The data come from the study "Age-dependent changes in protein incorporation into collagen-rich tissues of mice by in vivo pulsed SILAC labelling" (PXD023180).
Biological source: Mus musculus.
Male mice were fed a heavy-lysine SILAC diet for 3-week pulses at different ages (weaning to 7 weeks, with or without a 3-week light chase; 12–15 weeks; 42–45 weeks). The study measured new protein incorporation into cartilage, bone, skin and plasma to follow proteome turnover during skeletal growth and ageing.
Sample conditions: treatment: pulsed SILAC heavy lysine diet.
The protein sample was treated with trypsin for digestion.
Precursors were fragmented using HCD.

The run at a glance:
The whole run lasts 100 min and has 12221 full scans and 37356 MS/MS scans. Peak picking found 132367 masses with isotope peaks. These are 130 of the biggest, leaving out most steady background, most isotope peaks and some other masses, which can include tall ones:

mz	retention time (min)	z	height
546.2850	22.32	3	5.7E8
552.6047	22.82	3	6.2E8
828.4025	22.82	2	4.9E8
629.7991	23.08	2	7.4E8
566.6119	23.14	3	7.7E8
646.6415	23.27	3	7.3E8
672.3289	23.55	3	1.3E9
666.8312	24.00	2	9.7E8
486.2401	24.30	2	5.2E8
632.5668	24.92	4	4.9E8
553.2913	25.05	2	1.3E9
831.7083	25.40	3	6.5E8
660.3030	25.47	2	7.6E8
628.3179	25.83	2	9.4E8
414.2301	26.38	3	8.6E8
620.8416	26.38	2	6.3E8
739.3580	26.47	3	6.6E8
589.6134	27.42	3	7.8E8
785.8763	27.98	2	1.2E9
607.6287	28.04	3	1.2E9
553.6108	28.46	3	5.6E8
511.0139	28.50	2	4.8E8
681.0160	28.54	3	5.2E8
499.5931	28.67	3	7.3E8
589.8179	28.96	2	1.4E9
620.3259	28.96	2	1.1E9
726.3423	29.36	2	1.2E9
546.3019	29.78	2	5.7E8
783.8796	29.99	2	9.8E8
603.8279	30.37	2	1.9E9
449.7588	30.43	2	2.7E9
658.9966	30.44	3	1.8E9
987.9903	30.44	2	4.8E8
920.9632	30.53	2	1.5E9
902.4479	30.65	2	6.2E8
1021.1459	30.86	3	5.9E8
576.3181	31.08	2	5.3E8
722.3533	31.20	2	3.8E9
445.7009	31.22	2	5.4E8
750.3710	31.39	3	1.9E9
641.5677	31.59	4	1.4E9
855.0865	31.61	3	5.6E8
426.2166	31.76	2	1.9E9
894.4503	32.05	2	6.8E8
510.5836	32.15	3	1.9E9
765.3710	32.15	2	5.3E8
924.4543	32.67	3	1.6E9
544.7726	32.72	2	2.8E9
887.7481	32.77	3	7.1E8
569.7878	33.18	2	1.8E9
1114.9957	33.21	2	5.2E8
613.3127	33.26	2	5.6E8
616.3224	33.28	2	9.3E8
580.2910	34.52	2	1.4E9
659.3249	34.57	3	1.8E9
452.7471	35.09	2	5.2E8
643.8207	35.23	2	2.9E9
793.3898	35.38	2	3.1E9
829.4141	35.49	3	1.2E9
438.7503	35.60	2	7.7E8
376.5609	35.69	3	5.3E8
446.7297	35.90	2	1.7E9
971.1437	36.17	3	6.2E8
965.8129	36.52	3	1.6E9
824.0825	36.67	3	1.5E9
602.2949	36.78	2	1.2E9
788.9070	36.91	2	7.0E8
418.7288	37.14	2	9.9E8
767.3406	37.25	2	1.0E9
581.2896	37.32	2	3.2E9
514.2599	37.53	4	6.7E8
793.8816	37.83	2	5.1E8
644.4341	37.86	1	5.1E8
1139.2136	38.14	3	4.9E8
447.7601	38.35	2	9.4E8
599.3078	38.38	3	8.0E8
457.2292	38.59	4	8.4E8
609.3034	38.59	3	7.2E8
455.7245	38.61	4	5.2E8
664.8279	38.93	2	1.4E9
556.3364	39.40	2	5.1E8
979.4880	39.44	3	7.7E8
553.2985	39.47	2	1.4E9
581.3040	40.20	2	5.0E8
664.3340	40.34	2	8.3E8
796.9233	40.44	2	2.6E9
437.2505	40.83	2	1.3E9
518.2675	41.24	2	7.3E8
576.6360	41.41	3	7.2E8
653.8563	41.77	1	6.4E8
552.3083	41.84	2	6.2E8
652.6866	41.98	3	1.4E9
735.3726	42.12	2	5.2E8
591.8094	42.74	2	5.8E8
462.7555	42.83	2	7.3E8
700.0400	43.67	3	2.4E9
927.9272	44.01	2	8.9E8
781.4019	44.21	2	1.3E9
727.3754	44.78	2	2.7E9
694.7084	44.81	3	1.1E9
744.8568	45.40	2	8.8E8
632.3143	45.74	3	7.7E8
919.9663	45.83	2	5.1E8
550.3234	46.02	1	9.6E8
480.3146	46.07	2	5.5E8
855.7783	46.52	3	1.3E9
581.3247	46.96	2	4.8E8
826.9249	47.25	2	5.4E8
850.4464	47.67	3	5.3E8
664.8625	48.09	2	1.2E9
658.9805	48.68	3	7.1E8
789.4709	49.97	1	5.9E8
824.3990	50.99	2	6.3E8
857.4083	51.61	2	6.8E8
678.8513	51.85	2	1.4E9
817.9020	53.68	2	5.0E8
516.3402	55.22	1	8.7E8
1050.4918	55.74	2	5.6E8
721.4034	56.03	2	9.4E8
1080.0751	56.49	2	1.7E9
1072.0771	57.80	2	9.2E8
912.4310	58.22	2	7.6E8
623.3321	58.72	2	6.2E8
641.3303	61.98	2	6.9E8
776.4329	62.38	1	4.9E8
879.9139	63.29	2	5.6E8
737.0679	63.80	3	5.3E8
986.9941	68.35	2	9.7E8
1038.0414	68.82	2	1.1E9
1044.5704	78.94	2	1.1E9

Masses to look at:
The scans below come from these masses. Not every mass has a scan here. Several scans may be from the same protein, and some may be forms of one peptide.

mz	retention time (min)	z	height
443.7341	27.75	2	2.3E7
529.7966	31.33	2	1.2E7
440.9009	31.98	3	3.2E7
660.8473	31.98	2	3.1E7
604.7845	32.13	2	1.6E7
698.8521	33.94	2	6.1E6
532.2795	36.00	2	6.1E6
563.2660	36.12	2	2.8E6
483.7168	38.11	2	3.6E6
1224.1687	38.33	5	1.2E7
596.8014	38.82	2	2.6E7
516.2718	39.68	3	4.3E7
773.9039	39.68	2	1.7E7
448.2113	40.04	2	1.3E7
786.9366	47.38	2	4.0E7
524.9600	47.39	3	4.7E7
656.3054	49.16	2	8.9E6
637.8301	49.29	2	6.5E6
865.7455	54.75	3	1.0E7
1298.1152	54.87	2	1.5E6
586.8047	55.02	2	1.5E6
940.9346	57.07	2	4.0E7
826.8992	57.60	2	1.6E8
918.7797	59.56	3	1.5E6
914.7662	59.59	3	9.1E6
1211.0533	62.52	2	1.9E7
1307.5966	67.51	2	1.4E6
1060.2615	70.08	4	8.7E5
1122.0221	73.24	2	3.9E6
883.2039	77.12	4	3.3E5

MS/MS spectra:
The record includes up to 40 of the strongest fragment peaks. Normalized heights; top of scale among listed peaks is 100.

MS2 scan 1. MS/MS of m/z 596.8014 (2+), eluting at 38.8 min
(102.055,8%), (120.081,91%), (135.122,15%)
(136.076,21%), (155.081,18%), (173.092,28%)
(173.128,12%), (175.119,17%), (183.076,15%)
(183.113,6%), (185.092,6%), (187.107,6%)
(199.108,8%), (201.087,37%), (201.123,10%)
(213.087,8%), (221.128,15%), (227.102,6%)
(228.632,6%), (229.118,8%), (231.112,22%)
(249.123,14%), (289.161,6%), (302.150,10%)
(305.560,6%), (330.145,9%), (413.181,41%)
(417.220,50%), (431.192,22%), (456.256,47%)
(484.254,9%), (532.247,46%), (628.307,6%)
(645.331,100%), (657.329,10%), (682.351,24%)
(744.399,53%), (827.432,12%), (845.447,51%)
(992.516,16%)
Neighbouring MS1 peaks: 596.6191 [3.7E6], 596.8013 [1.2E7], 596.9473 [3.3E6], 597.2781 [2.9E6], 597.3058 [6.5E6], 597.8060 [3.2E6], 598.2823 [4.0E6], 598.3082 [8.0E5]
First choice: EAFTVIDQNR
Conf.: 99%
Protein: Myosin regulatory light chain 11 (Myl11, P97457)
Peak annotations:
102.06,a1
120.08,imm(F)
173.09,a2
173.13,internal TV-28
175.12,y1
183.08,b2-18
183.11,internal TV-18
201.09,b2
201.12,internal TV
221.13,internal FT-28
229.12,internal ID
231.11,internal FT-18
249.12,internal FT
289.16,y2
330.15,b3-18
417.22,y3
431.19,b4-18
532.25,y4
628.31,y5-17
645.33,y5
744.40,y6
827.43,y7-18
845.45,y7
992.52,y8

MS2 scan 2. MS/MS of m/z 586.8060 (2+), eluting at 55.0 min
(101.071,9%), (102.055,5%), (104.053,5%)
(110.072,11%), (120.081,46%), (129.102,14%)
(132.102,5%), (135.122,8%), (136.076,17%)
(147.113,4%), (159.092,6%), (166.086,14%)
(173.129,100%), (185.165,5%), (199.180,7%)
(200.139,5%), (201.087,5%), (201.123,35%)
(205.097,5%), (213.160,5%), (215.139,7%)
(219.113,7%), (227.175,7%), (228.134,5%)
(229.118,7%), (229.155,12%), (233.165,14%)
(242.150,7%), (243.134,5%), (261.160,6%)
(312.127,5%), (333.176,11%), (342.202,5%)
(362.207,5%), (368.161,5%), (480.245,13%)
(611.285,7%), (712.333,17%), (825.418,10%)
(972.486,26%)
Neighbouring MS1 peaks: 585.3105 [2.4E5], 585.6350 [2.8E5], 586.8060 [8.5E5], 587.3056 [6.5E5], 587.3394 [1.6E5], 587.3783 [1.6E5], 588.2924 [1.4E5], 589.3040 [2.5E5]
First choice: TVFLTMFGEK
Conf.: 99%
Protein: Myosin regulatory light chain 11 (Myl11, P97457) (or a close relative)
Peak annotations:
102.06,imm(E)
104.05,imm(M)
120.08,imm(F)
129.10,y1-18
147.11,y1
173.13,a2
201.12,b2
205.10,internal FG
215.14,internal LT
233.17,internal FL-28
261.16,internal FL
333.18,y3
362.21,internal FLT
480.25,y4
611.29,y5
712.33,y6
825.42,y7
972.49,y8

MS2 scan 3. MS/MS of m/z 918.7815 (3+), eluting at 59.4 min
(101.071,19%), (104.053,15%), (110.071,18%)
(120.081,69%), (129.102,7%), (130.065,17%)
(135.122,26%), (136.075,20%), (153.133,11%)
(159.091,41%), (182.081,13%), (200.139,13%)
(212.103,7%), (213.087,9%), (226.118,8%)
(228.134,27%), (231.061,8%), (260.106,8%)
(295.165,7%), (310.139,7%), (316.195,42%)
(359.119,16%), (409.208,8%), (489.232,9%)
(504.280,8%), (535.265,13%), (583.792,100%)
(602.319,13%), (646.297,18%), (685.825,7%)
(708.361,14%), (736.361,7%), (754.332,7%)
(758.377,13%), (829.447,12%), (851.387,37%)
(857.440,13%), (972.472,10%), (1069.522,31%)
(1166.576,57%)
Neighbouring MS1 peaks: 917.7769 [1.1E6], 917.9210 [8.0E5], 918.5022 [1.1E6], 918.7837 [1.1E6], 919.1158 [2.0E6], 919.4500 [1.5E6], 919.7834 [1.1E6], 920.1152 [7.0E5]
First choice: FSQEEIK[Label:13C(6)]NMWAAFPPDVGGNVDYK[Label:13C(6)]
Conf.: 90%
Protein: Myosin regulatory light chain 11 (Myl11, P97457)
Peak annotations:
101.07,imm(Q)
104.05,imm(M)
120.08,imm(F)
135.12,y1-18
136.08,imm(Y)
153.13,y1
159.09,imm(W)
213.09,internal PD
310.14,internal PPD
316.20,y2
409.21,internal PPDV
535.27,y10(2+)
583.79,y11(2+)
685.83,b11(2+)
758.38,y7
857.44,y8
972.47,y9
1069.52,y10
1166.58,y11

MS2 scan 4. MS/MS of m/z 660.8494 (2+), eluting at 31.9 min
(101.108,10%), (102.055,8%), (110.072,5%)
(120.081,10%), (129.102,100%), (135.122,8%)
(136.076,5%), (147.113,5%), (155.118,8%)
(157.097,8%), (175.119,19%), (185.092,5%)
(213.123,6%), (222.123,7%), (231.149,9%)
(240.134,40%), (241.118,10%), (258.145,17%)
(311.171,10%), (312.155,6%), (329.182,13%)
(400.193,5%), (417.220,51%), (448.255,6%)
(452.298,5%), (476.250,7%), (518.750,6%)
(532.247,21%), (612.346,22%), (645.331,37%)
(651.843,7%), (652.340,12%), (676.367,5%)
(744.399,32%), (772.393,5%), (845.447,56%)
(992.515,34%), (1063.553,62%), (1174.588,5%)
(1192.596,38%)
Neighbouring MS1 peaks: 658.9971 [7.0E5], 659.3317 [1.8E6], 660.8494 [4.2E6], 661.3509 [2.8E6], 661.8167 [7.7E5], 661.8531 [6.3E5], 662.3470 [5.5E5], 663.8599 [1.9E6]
Compared with scan 1, this peptide measures about 128.10 Da heavier. The peaks in common include scan 1's y1, y3, y4, y5, y6, y7 and y8. Moved by the same mass: scan 1's b2 to 329.18 (b3 here).
First choice: KEAFTVIDQNR
Conf.: 99%
Protein: Myosin regulatory light chain 11 (Myl11, P97457)
Peak annotations:
101.11,a1
102.06,imm(E)
120.08,imm(F)
175.12,y1
240.13,b2-18
241.12,b2-17
258.15,b2
311.17,b3-18
312.16,b3-17
329.18,b3
400.19,y3-17
417.22,y3
448.26,a4
476.25,b4
532.25,y4
645.33,y5
651.84,prec-18(2+)
652.34,prec-17(2+)
676.37,b6
744.40,y6
845.45,y7
992.52,y8
1063.55,y9
1174.59,y10-18
1192.60,y10

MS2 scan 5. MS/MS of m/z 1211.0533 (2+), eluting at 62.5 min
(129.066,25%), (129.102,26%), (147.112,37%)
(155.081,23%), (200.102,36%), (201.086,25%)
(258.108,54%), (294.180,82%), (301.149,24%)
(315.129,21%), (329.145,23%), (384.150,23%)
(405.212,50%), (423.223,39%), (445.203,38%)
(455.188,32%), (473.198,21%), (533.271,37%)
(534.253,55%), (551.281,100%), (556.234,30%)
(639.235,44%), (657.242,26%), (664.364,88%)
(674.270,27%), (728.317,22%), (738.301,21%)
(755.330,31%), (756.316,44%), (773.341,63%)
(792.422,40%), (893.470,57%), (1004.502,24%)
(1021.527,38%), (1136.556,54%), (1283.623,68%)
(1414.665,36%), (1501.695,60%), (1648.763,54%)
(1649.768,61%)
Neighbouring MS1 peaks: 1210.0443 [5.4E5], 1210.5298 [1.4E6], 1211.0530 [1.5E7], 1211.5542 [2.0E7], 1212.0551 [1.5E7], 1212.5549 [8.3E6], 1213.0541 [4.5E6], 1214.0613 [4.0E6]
First choice: AGAEGSSNVFSMFDQTQIQEFK
Conf.: 99%
Protein: Myosin regulatory light chain 11 (Myl11, P97457)
Peak annotations:
129.07,b2
129.10,y1-18
147.11,y1
200.10,b3
201.09,internal AE
258.11,internal QE
294.18,y2
301.15,a4
315.13,internal GAEG
329.15,b4
405.21,y3-18
423.22,y3
445.20,a6
455.19,b6-18
473.20,b6
533.27,y4-18
534.25,y4-17
551.28,y4
657.24,b8-17
664.36,y5
674.27,b8
755.33,b9-18
756.32,b9-17
773.34,b9
792.42,y6
893.47,y7
1004.50,y8-17
1021.53,y8
1136.56,y9
1283.62,y10
1414.67,y11
1501.70,y12
1648.76,y13
1649.77,y13 13C

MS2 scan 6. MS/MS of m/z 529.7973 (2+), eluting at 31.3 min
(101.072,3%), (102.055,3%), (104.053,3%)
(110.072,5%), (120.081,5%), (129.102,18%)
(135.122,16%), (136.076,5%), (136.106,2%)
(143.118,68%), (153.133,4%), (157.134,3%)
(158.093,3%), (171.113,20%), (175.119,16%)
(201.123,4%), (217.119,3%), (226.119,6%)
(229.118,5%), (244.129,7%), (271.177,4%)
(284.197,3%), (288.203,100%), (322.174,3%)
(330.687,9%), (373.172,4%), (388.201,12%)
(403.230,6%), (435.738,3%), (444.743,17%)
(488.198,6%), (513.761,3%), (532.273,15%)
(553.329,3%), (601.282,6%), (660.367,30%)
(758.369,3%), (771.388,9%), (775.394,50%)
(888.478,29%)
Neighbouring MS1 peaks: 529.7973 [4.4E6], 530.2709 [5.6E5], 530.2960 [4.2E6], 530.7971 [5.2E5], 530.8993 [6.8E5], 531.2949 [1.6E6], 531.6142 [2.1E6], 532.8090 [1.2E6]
First choice: GIIDKEDLR
Conf.: 99%
Protein: Myosin regulatory light chain 11 (Myl11, P97457)
Peak annotations:
102.06,imm(E)
143.12,a2
158.09,y1-17
171.11,b2
175.12,y1
201.12,internal ID-28
229.12,internal ID
244.13,internal DK
271.18,y2-17
284.20,b3
288.20,y2
322.17,y5-17(2+)
330.69,y5(2+)
373.17,internal DKE
388.20,y6(2+)
403.23,y3
435.74,y7-18(2+)
444.74,y7(2+)
488.20,internal DKED
532.27,y4
660.37,y5
758.37,y6-17
771.39,b7
775.39,y6
888.48,y7

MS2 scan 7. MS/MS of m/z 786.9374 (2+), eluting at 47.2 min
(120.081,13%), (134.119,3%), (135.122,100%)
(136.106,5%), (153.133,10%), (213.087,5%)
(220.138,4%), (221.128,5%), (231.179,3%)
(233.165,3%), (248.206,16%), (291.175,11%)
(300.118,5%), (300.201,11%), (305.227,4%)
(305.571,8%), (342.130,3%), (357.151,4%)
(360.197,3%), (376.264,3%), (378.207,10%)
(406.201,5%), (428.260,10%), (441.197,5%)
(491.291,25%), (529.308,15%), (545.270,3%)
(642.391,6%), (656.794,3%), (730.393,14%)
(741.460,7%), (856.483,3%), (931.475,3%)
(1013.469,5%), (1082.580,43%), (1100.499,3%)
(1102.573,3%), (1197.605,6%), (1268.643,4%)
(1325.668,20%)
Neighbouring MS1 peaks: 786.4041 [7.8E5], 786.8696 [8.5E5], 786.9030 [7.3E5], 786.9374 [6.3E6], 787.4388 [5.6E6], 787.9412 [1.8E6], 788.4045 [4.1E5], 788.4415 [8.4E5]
First choice: LK[Label:13C(6)]GADPEDVITGAFK[Label:13C(6)]
Conf.: 99%
Protein: Myosin regulatory light chain 11 (Myl11, P97457)
Peak annotations:
120.08,imm(F)
135.12,y1-18
136.11,y1-17
153.13,y1
213.09,internal DP
231.18,b2-17
248.21,b2
300.20,y2
305.23,b3
342.13,internal DPE
376.26,b4
378.21,internal K[Label:13C(6)]GAD
428.26,y4
441.20,internal PEDV
491.29,b5
529.31,y5
642.39,y6
730.39,y14(2+)
741.46,y7
856.48,y8
931.48,b9
1082.58,y10
1197.61,y11
1268.64,y12
1325.67,y13

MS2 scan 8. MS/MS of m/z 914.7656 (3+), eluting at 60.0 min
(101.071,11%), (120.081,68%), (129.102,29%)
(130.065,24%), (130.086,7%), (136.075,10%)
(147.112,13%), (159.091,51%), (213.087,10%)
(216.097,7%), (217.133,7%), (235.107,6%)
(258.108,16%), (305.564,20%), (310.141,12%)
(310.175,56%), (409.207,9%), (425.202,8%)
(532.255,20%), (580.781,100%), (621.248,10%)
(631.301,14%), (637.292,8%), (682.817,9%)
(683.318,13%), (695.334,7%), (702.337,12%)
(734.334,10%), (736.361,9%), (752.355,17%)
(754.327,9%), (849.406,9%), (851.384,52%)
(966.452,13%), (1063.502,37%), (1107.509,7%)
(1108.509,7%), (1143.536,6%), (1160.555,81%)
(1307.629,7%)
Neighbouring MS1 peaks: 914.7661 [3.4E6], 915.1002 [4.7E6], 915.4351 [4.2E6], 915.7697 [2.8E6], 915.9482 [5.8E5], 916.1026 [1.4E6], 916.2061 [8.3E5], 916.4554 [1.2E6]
First choice: FSQEEIKNMWAAFPPDVGGNVDYK
Conf.: 99%
Protein: Myosin regulatory light chain 11 (Myl11, P97457)
Peak annotations:
101.07,imm(Q)
120.08,imm(F)
129.10,y1-18
130.09,y1-17
136.08,imm(Y)
147.11,y1
159.09,imm(W)
213.09,internal PD
216.10,internal SQ
235.11,b2
258.11,internal QE
310.14,internal PPD
310.18,y2
409.21,internal PPDV
425.20,y3
532.26,y10(2+)
580.78,y11(2+)
621.25,b5
682.82,b11(2+)
683.32,b11(2+) 13C
695.33,y6
734.33,b6
752.36,y7
966.45,y9
1063.50,y10
1107.51,b9
1108.51,b9 13C
1143.54,y11-17
1160.56,y11
1307.63,y12

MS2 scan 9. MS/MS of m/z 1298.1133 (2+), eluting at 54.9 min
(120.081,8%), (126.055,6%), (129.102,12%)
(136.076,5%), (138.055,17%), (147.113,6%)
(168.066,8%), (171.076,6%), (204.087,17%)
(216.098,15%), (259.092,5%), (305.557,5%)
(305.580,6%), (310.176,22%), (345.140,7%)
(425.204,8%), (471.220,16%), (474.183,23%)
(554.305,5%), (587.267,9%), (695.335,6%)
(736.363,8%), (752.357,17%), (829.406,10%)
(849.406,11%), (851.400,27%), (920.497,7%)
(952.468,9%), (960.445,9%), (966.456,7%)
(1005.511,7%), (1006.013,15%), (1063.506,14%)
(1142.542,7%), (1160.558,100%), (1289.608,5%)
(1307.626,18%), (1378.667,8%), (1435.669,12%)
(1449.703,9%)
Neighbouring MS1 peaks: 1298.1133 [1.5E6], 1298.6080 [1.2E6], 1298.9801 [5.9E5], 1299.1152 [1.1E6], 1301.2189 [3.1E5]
Relative to scan 8, this peptide measures about 147.06 Da lighter. Recurring here: that scan's y2, y3, y6, y7, y9, y10, y11 and y12. Shifted by that mass: that scan's b5 to 474.18 (b4 here), b6 to 587.27 (b5 here), b9 to 960.45 (b8 here).
First choice: SQEEIKNMWAAFPPDVGGNVDYK
Conf.: 99%
Protein: Myosin regulatory light chain 11 (Myl11, P97457)
Peak annotations:
120.08,imm(F)
129.10,y1-18
136.08,imm(Y)
147.11,y1
216.10,b2
259.09,internal EE
310.18,y2
345.14,b3
425.20,y3
474.18,b4
587.27,b5
695.34,y6
752.36,y7
829.41,b7
960.45,b8
966.46,y9
1063.51,y10
1142.54,y11-18
1160.56,y11
1289.61,prec-17(2+)
1307.63,y12
1378.67,y13
1435.67,b12
1449.70,y14

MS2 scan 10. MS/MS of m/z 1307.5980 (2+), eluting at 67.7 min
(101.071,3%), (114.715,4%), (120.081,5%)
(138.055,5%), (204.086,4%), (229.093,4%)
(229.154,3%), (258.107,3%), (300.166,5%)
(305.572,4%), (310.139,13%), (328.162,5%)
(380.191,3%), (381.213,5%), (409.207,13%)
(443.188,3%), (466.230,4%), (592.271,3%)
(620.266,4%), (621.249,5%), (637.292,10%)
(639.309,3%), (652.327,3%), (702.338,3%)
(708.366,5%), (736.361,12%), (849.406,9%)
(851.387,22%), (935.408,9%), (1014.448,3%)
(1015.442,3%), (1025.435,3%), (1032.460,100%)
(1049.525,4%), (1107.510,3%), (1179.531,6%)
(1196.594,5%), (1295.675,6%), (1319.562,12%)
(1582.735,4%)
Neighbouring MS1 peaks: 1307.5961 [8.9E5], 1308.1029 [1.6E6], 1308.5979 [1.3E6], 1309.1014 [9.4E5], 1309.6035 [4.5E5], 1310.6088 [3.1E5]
Compared with scan 8, the neutral mass is about 128.09 Da lighter. Shared peaks include that scan's b5 and b9. Shifted by that mass: scan 8's y10 to 935.41 (y9 here), y11 to 1032.46 (y10 here), y12 to 1179.53 (y11 here).
First choice: FSQEEIKNMWAAFPPDVGGNVDY
Conf.: 60%
Protein: Myosin regulatory light chain 11 (Myl11, P97457), if the peptide is right
Peak annotations:
101.07,imm(Q)
120.08,imm(F)
229.09,internal GGN
258.11,internal QE
310.14,internal PPD
328.16,internal VGGN
409.21,internal PPDV
466.23,internal PPDVG
621.25,b5
935.41,y9
1014.45,y10-18
1015.44,y10-17
1032.46,y10
1107.51,b9
1179.53,y11
1582.74,b13

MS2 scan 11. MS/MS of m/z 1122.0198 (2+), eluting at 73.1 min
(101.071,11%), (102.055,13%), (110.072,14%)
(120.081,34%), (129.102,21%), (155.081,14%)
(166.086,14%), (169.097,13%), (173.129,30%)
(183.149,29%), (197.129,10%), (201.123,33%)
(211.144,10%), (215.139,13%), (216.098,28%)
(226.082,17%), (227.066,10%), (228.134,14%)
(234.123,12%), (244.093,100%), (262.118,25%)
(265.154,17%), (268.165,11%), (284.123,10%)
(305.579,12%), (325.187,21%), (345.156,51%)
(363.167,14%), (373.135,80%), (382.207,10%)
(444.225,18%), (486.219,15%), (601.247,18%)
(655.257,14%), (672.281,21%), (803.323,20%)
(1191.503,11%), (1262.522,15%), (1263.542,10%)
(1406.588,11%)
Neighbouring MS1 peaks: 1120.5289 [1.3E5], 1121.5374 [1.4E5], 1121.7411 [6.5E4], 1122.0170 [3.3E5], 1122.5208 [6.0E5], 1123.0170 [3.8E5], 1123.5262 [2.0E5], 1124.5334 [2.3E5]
First choice: NEELDAMMKEASGPINFTVF
Conf.: 99%
Protein: Myosin regulatory light chain 11 (Myl11, P97457)
Peak annotations:
102.06,imm(E)
120.08,imm(F)
155.08,internal GP
166.09,y1
173.13,internal TV-28
183.15,internal PI-28
201.12,internal TV
211.14,internal PI
216.10,a2
226.08,b2-18
227.07,b2-17
228.13,internal IN
234.12,internal NF-28
244.09,b2
262.12,internal NF
265.15,y2
268.17,internal GPI
325.19,internal PIN
345.16,internal NFT-18
363.17,internal NFT
373.14,b3
382.21,internal GPIN
486.22,b4
601.25,b5
655.26,b6-17
672.28,b6
803.32,b7
1191.50,b10
1406.59,b13

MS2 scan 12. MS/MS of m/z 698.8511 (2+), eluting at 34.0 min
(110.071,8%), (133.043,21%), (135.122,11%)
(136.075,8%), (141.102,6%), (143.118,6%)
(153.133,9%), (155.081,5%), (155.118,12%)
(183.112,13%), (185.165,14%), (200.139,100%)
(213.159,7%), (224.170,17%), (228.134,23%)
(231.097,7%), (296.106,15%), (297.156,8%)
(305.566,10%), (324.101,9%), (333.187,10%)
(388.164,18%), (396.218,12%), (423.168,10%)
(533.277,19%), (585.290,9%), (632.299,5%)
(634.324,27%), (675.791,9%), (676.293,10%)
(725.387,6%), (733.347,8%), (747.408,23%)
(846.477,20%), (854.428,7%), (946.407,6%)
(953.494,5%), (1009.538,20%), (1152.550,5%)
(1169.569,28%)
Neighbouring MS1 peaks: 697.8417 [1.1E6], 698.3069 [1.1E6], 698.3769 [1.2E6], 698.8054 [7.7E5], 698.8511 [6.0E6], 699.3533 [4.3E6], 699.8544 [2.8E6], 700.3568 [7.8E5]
First choice: NIC[Carbamidomethyl]YVITHGDAK[Label:13C(6)]
Conf.: 99%
Protein: Myosin regulatory light chain 11 (Myl11, P97457)
Peak annotations:
110.07,imm(H)
133.04,imm(C(cam))
135.12,y1-18
136.08,imm(Y)
153.13,y1
185.17,internal VI-28
200.14,a2
213.16,internal VI
224.17,y2
228.13,b2
296.11,internal C[Carbamidomethyl]Y-28
324.10,internal C[Carbamidomethyl]Y
388.16,b3
396.22,y4
423.17,internal C[Carbamidomethyl]YV
533.28,y5
585.29,y10(2+)
634.32,y6
747.41,y7
846.48,y8
1009.54,y9
1152.55,y10-17
1169.57,y10

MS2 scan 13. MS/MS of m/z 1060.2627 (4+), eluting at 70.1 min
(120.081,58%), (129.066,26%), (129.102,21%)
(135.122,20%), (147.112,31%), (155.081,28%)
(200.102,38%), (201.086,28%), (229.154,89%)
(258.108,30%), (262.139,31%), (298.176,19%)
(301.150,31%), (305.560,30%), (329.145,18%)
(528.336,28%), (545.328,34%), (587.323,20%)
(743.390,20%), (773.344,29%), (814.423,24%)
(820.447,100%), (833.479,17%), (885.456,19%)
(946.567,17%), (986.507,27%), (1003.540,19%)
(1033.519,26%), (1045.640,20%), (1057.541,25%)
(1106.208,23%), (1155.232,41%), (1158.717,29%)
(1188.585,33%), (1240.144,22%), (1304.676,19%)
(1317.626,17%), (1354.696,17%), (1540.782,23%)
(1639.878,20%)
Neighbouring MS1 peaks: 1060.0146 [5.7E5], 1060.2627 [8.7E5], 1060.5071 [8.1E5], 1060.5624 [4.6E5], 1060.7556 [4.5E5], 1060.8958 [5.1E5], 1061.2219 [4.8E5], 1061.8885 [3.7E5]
First choice: AGAEGSSNVFSMFDQTQIQEFKEAFTVIDQNRDGIIDK with an M+2 precursor
Conf.: 90%
Protein: Myosin regulatory light chain 11 (Myl11, P97457)
Peak annotations:
120.08,imm(F)
129.07,b2
129.10,y1-18
147.11,y1
200.10,b3
258.11,internal GAE
262.14,y2
301.15,a4
329.15,b4
545.33,y5
773.34,b9
1033.52,y26(3+)
1106.21,y28(3+)
1155.23,y29(3+)
1240.14,y21(2+)
1354.70,y23(2+)

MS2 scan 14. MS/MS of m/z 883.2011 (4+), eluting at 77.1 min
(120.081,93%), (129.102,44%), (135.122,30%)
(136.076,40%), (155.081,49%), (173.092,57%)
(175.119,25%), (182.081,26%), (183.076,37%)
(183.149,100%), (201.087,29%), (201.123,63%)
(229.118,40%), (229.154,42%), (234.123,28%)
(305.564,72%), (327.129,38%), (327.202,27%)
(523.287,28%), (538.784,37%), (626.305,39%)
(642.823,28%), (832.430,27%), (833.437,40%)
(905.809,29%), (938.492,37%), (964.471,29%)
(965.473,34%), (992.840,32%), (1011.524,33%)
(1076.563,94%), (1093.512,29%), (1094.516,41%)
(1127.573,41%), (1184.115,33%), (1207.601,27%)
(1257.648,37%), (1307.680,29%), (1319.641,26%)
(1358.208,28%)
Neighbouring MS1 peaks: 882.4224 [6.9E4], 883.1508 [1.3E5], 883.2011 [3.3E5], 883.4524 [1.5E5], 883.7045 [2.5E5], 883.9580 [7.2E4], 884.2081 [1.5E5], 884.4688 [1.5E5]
First choice: EASGPINFTVFLTMFGEKLKGADPEDVITGAFK
Conf.: 90%
Protein: Myosin regulatory light chain 11 (Myl11, P97457)
Peak annotations:
120.08,imm(F)
129.10,y1-18
155.08,internal GP
173.09,a2
183.08,b2-18
201.09,b2
201.12,internal TV
327.13,b4-18
523.29,y5
538.78,y10(2+)
833.44,y8-17
965.47,b27(3+)
1011.52,y19(2+)
1076.56,y10
1127.57,y21(2+)
1184.12,y22(2+)
1257.65,y23(2+)
1319.64,y13

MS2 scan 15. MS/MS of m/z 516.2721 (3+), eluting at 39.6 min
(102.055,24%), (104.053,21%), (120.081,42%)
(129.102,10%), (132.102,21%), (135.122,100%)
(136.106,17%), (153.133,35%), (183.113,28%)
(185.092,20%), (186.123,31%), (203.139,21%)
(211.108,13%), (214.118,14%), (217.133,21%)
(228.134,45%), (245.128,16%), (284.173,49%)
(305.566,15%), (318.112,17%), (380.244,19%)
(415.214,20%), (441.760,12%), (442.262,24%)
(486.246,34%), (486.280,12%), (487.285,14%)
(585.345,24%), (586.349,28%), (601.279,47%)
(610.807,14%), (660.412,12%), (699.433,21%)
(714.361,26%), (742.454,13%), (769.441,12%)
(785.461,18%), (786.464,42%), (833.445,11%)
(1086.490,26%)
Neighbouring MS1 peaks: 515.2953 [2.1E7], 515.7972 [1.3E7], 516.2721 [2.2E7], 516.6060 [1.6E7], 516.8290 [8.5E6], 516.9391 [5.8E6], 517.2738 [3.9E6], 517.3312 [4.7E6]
First choice: LNVK[Label:13C(6)]NEELDAMMK[Label:13C(6)]
Conf.: 99%
Protein: Myosin regulatory light chain 11 (Myl11, P97457)
Peak annotations:
102.06,imm(E)
104.05,imm(M)
135.12,y1-18
136.11,y1-17
153.13,y1
211.11,b2-17
228.13,b2
284.17,y2
318.11,internal DAM
415.21,y3
486.25,y4
601.28,y5
610.81,y10(2+)
714.36,y6
833.45,b7
1086.49,y9

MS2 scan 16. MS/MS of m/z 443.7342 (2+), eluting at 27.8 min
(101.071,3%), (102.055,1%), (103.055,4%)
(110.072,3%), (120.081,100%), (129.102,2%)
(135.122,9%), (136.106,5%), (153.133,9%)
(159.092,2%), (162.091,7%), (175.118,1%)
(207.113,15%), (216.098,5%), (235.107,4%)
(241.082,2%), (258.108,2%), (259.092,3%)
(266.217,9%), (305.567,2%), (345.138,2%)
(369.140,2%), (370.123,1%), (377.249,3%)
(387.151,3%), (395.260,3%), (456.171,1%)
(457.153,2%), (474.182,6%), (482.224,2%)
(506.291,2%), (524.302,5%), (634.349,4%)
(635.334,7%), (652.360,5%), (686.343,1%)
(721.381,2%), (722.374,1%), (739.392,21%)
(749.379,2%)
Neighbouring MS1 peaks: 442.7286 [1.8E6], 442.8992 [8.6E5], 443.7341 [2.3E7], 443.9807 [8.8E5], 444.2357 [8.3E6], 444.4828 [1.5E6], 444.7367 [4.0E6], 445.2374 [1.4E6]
First choice: FSQEEIK[Label:13C(6)]
Conf.: 99%
Protein: Myosin regulatory light chain 11 (Myl11, P97457) (or a close relative)
Peak annotations:
101.07,imm(Q)
102.06,imm(E)
120.08,imm(F)
135.12,y1-18
136.11,y1-17
153.13,y1
207.11,a2
216.10,internal SQ
235.11,b2
241.08,internal EE-18
258.11,internal QE
259.09,internal EE
266.22,y2
345.14,internal SQE
369.14,internal QEE-18
377.25,y3-18
387.15,internal QEE
395.26,y3
474.18,internal SQEE
506.29,y4-18
524.30,y4
634.35,y5-18
635.33,y5-17
652.36,y5
721.38,y6-18
739.39,y6

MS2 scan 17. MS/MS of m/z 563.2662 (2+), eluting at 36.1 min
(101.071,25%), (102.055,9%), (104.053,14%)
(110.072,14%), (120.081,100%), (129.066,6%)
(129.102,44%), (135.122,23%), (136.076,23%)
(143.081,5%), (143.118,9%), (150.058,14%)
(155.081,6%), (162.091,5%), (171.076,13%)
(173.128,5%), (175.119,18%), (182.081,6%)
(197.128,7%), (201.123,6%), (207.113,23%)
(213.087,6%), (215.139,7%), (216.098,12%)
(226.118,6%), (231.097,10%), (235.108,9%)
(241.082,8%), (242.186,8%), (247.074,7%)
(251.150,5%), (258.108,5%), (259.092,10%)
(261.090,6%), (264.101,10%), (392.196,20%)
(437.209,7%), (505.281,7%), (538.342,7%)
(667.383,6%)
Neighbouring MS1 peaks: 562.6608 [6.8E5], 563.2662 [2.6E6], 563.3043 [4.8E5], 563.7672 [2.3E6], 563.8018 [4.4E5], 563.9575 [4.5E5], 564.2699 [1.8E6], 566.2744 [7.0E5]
Against scan 16, this peptide measures about 239.06 Da heavier. Shared peaks include that scan's b2. Moved by the same mass: that scan's y1 to 392.20 (y3 here), y2 to 505.28 (y4 here).
First choice: FSQEEIKNM
Conf.: 99%
Protein: Myosin regulatory light chain 11 (Myl11, P97457)
Peak annotations:
101.07,imm(Q)
102.06,imm(E)
104.05,imm(M)
120.08,imm(F)
150.06,y1
207.11,a2
235.11,b2
247.07,y2-17
264.10,y2
392.20,y3
437.21,y7-18(2+)
505.28,y4

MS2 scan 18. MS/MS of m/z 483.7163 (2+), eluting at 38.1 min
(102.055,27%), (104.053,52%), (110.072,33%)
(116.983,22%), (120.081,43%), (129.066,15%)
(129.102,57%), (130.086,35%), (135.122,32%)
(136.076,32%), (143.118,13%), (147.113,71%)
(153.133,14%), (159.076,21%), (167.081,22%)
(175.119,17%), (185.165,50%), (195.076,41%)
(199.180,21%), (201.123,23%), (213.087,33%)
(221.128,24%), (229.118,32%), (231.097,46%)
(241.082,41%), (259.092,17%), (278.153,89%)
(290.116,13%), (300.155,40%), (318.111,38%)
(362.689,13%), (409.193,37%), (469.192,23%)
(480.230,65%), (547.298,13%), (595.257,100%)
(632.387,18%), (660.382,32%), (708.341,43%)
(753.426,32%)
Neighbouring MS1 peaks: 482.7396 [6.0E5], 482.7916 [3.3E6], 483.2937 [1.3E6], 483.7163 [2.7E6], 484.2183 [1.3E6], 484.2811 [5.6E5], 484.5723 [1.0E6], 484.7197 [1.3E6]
First choice: EELDAMMK
Conf.: 99%
Protein: Myosin regulatory light chain 11 (Myl11, P97457)
Peak annotations:
102.06,a1
104.05,imm(M)
129.10,y1-18
130.09,y1-17
147.11,y1
201.12,internal LD-28
229.12,internal LD
231.10,a2
241.08,b2-18
259.09,b2
278.15,y2
300.16,internal LDA
318.11,internal DAM
409.19,y3
469.19,b4-18
480.23,y4
595.26,y5
708.34,y6

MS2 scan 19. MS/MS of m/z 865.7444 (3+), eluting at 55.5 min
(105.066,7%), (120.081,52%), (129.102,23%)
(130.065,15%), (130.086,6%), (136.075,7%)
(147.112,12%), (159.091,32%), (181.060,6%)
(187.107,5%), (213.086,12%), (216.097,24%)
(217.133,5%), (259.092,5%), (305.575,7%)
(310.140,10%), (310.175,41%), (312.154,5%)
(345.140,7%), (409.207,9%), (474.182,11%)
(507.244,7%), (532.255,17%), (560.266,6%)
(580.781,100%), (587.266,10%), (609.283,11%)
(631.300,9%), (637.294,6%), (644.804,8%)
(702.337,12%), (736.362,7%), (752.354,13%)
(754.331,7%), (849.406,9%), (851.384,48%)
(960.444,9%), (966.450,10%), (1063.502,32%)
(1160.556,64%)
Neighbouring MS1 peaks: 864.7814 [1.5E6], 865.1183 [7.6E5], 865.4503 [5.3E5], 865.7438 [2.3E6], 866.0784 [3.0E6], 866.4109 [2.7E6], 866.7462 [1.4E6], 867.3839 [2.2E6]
Same neutral mass as scan 9, at another charge. Recurring here: that scan's b5, b8, y1, y2, y7, y9, y10 and y11.
First choice: SQEEIKNMWAAFPPDVGGNVDYK
Conf.: 99%
Protein: Myosin regulatory light chain 11 (Myl11, P97457)
Peak annotations:
120.08,imm(F)
129.10,y1-18
130.09,y1-17
136.08,imm(Y)
147.11,y1
159.09,imm(W)
213.09,internal PD
216.10,b2
259.09,internal EE
310.14,internal PPD
310.18,y2
312.15,internal PDV
345.14,b3
409.21,internal PPDV
474.18,b4
507.24,y4-17
532.26,y10(2+)
560.27,internal KNMW
580.78,y11(2+)
587.27,b5
609.28,b10(2+)
644.80,b11(2+)
752.35,y7
960.44,b8
966.45,y9
1063.50,y10
1160.56,y11

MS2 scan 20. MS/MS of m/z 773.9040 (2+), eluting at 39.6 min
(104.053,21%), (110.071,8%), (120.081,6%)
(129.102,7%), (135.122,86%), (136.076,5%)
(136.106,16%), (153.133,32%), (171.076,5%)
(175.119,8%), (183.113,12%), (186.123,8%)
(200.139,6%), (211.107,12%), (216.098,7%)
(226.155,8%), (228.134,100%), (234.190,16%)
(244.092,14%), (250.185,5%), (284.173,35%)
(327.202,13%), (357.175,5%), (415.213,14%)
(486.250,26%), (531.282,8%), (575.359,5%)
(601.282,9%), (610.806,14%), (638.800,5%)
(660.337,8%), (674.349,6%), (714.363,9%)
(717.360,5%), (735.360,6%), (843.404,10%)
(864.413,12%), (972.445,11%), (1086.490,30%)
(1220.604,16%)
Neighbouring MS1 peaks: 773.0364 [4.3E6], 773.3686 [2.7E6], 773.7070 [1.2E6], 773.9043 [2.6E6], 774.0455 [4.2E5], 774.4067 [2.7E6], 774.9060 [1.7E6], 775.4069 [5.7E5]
The same neutral mass as scan 15, in a different charge state and at about the same time. Shared peaks include that scan's y1, y2, y3, y4, y5, y6, y9 and y10(2+).
First choice: LNVK[Label:13C(6)]NEELDAMMK[Label:13C(6)]
Conf.: 99%
Protein: Myosin regulatory light chain 11 (Myl11, P97457)
Peak annotations:
104.05,imm(M)
135.12,y1-18
136.11,y1-17
153.13,y1
200.14,a2
211.11,b2-17
216.10,internal NE-28
228.13,b2
234.19,internal VK[Label:13C(6)]
244.09,internal NE
284.17,y2
327.20,b3
415.21,y3
486.25,y4
531.28,b9(2+)
575.36,b5
601.28,y5
610.81,y10(2+)
660.34,y11(2+)
714.36,y6
717.36,y12(2+)
843.40,y7
972.45,y8
1086.49,y9
1220.60,y10

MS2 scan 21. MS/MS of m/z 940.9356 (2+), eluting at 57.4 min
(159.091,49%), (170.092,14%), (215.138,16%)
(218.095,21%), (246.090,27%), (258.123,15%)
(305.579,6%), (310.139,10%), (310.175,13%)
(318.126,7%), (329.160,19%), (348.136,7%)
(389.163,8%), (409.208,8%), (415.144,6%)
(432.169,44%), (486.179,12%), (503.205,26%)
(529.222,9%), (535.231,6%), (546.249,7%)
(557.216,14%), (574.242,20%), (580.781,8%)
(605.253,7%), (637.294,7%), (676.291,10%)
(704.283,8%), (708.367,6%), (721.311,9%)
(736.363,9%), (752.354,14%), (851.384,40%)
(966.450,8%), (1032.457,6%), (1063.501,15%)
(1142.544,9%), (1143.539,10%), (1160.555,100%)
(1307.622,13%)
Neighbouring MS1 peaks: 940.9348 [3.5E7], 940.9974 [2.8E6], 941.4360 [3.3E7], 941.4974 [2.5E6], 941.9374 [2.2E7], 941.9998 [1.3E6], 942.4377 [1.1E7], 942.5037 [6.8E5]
Against scan 19, the neutral mass is about 714.35 Da lighter. Shared peaks include scan 19's y2, y7, y9, y10, y11 and y11(2+). Moved by the same mass: that scan's b8 to 246.09 (b2 here).
First choice: NMWAAFPPDVGGNVDYK
Conf.: 99%
Protein: Myosin regulatory light chain 11 (Myl11, P97457)
Peak annotations:
159.09,imm(W)
218.10,a2
246.09,b2
258.12,internal WA
310.14,internal PPD
310.18,y2
318.13,internal MW
329.16,internal WAA
389.16,internal MWA
409.21,internal PPDV
415.14,b3-17
432.17,b3
486.18,b4-17
503.21,b4
546.25,a5
557.22,b5-17
574.24,b5
580.78,y11(2+)
704.28,b6-17
721.31,b6
752.35,y7
966.45,y9
1063.50,y10
1142.54,y11-18
1143.54,y11-17
1160.56,y11
1307.62,y12

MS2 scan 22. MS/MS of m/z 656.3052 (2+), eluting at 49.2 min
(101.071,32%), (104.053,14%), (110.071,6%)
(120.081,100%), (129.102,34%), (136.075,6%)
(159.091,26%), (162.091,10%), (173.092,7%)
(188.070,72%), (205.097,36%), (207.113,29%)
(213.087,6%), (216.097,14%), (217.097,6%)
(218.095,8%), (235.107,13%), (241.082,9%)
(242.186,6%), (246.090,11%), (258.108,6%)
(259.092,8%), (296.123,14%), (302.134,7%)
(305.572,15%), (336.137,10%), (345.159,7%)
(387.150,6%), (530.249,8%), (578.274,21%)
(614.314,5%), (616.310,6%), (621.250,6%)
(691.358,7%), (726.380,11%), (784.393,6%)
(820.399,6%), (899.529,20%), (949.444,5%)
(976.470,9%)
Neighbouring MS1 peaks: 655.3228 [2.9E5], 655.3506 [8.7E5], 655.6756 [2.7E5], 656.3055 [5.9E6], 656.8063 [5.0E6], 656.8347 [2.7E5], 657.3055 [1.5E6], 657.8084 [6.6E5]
Against scan 17, this peptide measures about 186.08 Da heavier. Recurring here: that scan's b2. Shifted by that mass: scan 17's y1 to 336.14 (y2 here), y3 to 578.27 (y4 here), y4 to 691.36 (y5 here).
First choice: FSQEEIKNMW
Conf.: 99%
Protein: Myosin regulatory light chain 11 (Myl11, P97457)
Peak annotations:
101.07,imm(Q)
104.05,imm(M)
120.08,imm(F)
159.09,imm(W)
205.10,y1
207.11,a2
216.10,internal SQ
217.10,b2-18
218.10,internal NM-28
235.11,b2
241.08,internal EE-18
242.19,internal IK
246.09,internal NM
258.11,internal QE
259.09,internal EE
336.14,y2
345.16,b3-18
387.15,internal QEE
530.25,y8-18(2+)
578.27,y4
621.25,b5
691.36,y5
820.40,y6
949.44,y7
976.47,b8

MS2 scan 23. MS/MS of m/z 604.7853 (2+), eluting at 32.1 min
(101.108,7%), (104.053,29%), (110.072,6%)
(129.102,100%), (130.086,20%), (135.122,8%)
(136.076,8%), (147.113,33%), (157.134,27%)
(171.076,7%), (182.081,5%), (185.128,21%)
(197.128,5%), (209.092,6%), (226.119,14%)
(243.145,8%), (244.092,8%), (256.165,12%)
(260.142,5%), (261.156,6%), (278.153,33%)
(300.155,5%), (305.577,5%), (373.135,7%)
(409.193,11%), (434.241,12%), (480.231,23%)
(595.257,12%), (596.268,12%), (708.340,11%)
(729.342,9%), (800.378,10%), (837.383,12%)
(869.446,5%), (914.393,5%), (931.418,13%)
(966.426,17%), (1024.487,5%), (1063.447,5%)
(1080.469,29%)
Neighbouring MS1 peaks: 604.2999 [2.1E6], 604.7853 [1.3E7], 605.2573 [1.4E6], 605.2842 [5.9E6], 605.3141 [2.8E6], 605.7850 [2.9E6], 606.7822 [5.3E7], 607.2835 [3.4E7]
Against scan 18, the neutral mass is about 242.14 Da heavier. Recurring here: that scan's y1, y2, y3, y4, y5 and y6.
First choice: KNEELDAMMK
Conf.: 99%
Protein: Myosin regulatory light chain 11 (Myl11, P97457)
Peak annotations:
101.11,a1
104.05,imm(M)
129.10,y1-18
130.09,y1-17
147.11,y1
226.12,b2-17
243.15,b2
244.09,internal NE
260.14,y2-18
278.15,y2
300.16,internal LDA
373.14,internal NEE
409.19,y3
480.23,y4
595.26,y5
596.27,prec-17(2+)
708.34,y6
729.34,b6
800.38,b7
837.38,y7
914.39,b8-17
931.42,b8
966.43,y8
1063.45,y9-17
1080.47,y9

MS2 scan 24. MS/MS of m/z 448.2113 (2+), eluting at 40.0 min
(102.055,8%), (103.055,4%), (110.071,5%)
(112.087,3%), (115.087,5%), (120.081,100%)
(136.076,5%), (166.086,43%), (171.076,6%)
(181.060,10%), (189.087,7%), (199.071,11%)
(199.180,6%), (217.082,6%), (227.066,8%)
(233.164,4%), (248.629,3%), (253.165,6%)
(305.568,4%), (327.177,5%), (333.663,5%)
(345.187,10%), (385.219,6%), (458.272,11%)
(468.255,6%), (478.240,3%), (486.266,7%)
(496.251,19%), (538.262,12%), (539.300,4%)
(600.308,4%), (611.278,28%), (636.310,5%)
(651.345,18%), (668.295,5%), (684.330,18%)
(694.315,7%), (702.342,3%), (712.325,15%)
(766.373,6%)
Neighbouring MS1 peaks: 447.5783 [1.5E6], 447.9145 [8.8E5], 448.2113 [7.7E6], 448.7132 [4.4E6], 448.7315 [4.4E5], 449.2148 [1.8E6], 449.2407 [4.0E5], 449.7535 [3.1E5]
First choice: EDLRDTF
Conf.: 98%
Protein: Myosin regulatory light chain 11 (Myl11, P97457) (or a close relative)
Peak annotations:
102.06,a1
112.09,imm(R-17)
120.08,imm(F)
166.09,y1
217.08,a2
227.07,b2-18
248.63,b4-18(2+)
385.22,internal DLR
486.27,internal LRDT
496.25,b4-18
538.26,y4
611.28,b5-18
651.35,y5
712.33,b6-18
766.37,y6

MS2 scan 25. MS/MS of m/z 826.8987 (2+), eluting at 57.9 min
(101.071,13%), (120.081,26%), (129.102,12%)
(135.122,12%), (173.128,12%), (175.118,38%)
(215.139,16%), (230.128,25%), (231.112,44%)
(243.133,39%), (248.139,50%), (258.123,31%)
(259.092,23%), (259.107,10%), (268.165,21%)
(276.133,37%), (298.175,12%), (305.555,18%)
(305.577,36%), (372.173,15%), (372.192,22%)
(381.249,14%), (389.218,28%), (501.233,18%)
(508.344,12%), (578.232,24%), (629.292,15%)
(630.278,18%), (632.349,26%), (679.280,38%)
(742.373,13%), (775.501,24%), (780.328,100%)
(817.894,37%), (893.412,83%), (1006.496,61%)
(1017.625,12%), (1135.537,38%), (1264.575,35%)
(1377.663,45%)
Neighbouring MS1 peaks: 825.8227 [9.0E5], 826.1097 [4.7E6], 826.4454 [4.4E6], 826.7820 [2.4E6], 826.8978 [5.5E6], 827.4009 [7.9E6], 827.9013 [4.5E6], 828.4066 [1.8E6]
First choice: QFLEELLTTQC[Carbamidomethyl]DR
Conf.: 99%
Protein: Myosin regulatory light chain 11 (Myl11, P97457)
Peak annotations:
101.07,a1
120.08,imm(F)
175.12,y1
215.14,internal LT
243.13,internal LE
248.14,a2
258.12,b2-18
259.09,internal EE
259.11,b2-17
276.13,b2
372.17,internal LEE
372.19,b3-17
389.22,b3
501.23,b4-17
578.23,y4
629.29,b5-18
630.28,b5-17
679.28,y5
742.37,b6-18
780.33,y6
817.89,prec-18(2+)
893.41,y7
1006.50,y8
1135.54,y9
1264.58,y10
1377.66,y11

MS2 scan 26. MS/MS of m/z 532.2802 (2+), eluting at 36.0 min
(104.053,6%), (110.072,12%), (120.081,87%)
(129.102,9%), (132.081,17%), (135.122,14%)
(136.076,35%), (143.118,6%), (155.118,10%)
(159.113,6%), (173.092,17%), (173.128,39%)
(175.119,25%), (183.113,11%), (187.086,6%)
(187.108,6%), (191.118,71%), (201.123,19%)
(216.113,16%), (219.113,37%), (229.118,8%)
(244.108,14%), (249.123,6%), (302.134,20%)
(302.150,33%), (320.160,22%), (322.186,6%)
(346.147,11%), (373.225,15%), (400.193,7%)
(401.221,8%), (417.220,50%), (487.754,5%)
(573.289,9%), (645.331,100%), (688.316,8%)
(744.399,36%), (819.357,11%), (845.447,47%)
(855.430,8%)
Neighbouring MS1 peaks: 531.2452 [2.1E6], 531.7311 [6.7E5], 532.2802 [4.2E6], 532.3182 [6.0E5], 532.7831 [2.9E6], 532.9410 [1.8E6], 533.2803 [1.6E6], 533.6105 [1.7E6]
Relative to scan 1, the neutral mass is about 129.04 Da lighter. Shared peaks include that scan's y1, y3, y5, y6 and y7.
First choice: AFTVIDQNR
Conf.: 99%
Protein: Myosin regulatory light chain 11 (Myl11, P97457)
Peak annotations:
120.08,imm(F)
173.13,internal TV-28
175.12,y1
183.11,internal TV-18
191.12,a2
201.12,internal TV
219.11,b2
229.12,internal ID
249.12,internal FT
302.15,b3-18
320.16,b3
400.19,y3-17
401.22,b4-18
417.22,y3
487.75,y8-18(2+)
645.33,y5
744.40,y6
845.45,y7

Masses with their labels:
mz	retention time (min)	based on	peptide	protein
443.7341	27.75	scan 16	FSQEEIK[Label:13C(6)]	Myl11 (or a close relative)
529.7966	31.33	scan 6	GIIDKEDLR	Myl11
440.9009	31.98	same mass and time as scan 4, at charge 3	KEAFTVIDQNR	Myl11
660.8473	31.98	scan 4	KEAFTVIDQNR	Myl11
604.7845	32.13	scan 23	KNEELDAMMK	Myl11
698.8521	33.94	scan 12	NIC[Carbamidomethyl]YVITHGDAK[Label:13C(6)]	Myl11
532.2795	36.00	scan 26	AFTVIDQNR	Myl11
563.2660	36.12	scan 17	FSQEEIKNM	Myl11
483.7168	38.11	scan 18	EELDAMMK	Myl11
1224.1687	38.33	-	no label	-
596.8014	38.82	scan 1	EAFTVIDQNR	Myl11
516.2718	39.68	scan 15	LNVK[Label:13C(6)]NEELDAMMK[Label:13C(6)]	Myl11
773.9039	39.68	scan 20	LNVK[Label:13C(6)]NEELDAMMK[Label:13C(6)]	Myl11
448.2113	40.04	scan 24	EDLRDTF	Myl11 (or a close relative)
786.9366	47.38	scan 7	LK[Label:13C(6)]GADPEDVITGAFK[Label:13C(6)]	Myl11
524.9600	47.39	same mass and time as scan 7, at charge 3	LK[Label:13C(6)]GADPEDVITGAFK[Label:13C(6)]	Myl11
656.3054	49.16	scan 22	FSQEEIKNMW	Myl11
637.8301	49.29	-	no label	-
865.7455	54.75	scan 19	SQEEIKNMWAAFPPDVGGNVDYK	Myl11
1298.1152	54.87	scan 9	SQEEIKNMWAAFPPDVGGNVDYK	Myl11
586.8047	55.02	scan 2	TVFLTMFGEK	Myl11 (or a close relative)
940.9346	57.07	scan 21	NMWAAFPPDVGGNVDYK	Myl11
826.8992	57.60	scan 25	QFLEELLTTQC[Carbamidomethyl]DR	Myl11
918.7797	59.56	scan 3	FSQEEIK[Label:13C(6)]NMWAAFPPDVGGNVDYK[Label:13C(6)]	Myl11
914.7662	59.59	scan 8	FSQEEIKNMWAAFPPDVGGNVDYK	Myl11
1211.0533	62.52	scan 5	AGAEGSSNVFSMFDQTQIQEFK	Myl11
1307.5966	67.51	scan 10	FSQEEIKNMWAAFPPDVGGNVDY (uncertain)	Myl11, if the peptide is right
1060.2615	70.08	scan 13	AGAEGSSNVFSMFDQTQIQEFKEAFTVIDQNRDGIIDK with an M+2 precursor	Myl11
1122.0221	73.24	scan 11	NEELDAMMKEASGPINFTVF	Myl11
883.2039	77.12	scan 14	EASGPINFTVFLTMFGEKLKGADPEDVITGAFK	Myl11

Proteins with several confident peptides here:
- Scans 1, 2, 3, 4, 5, 6, 7, 8, 9, 11, 12, 13, 14, 15, 16, 17, 18, 19, 20, 21, 22, 23, 24, 25 and 26: 22 peptides of Myosin regulatory light chain 11 (Myl11, P97457). These scans cover residues 10-54, 60-105 and 118-166 of its 169 residues. 3 of the peptides could also come from a close relative. Scan 10 may belong here too.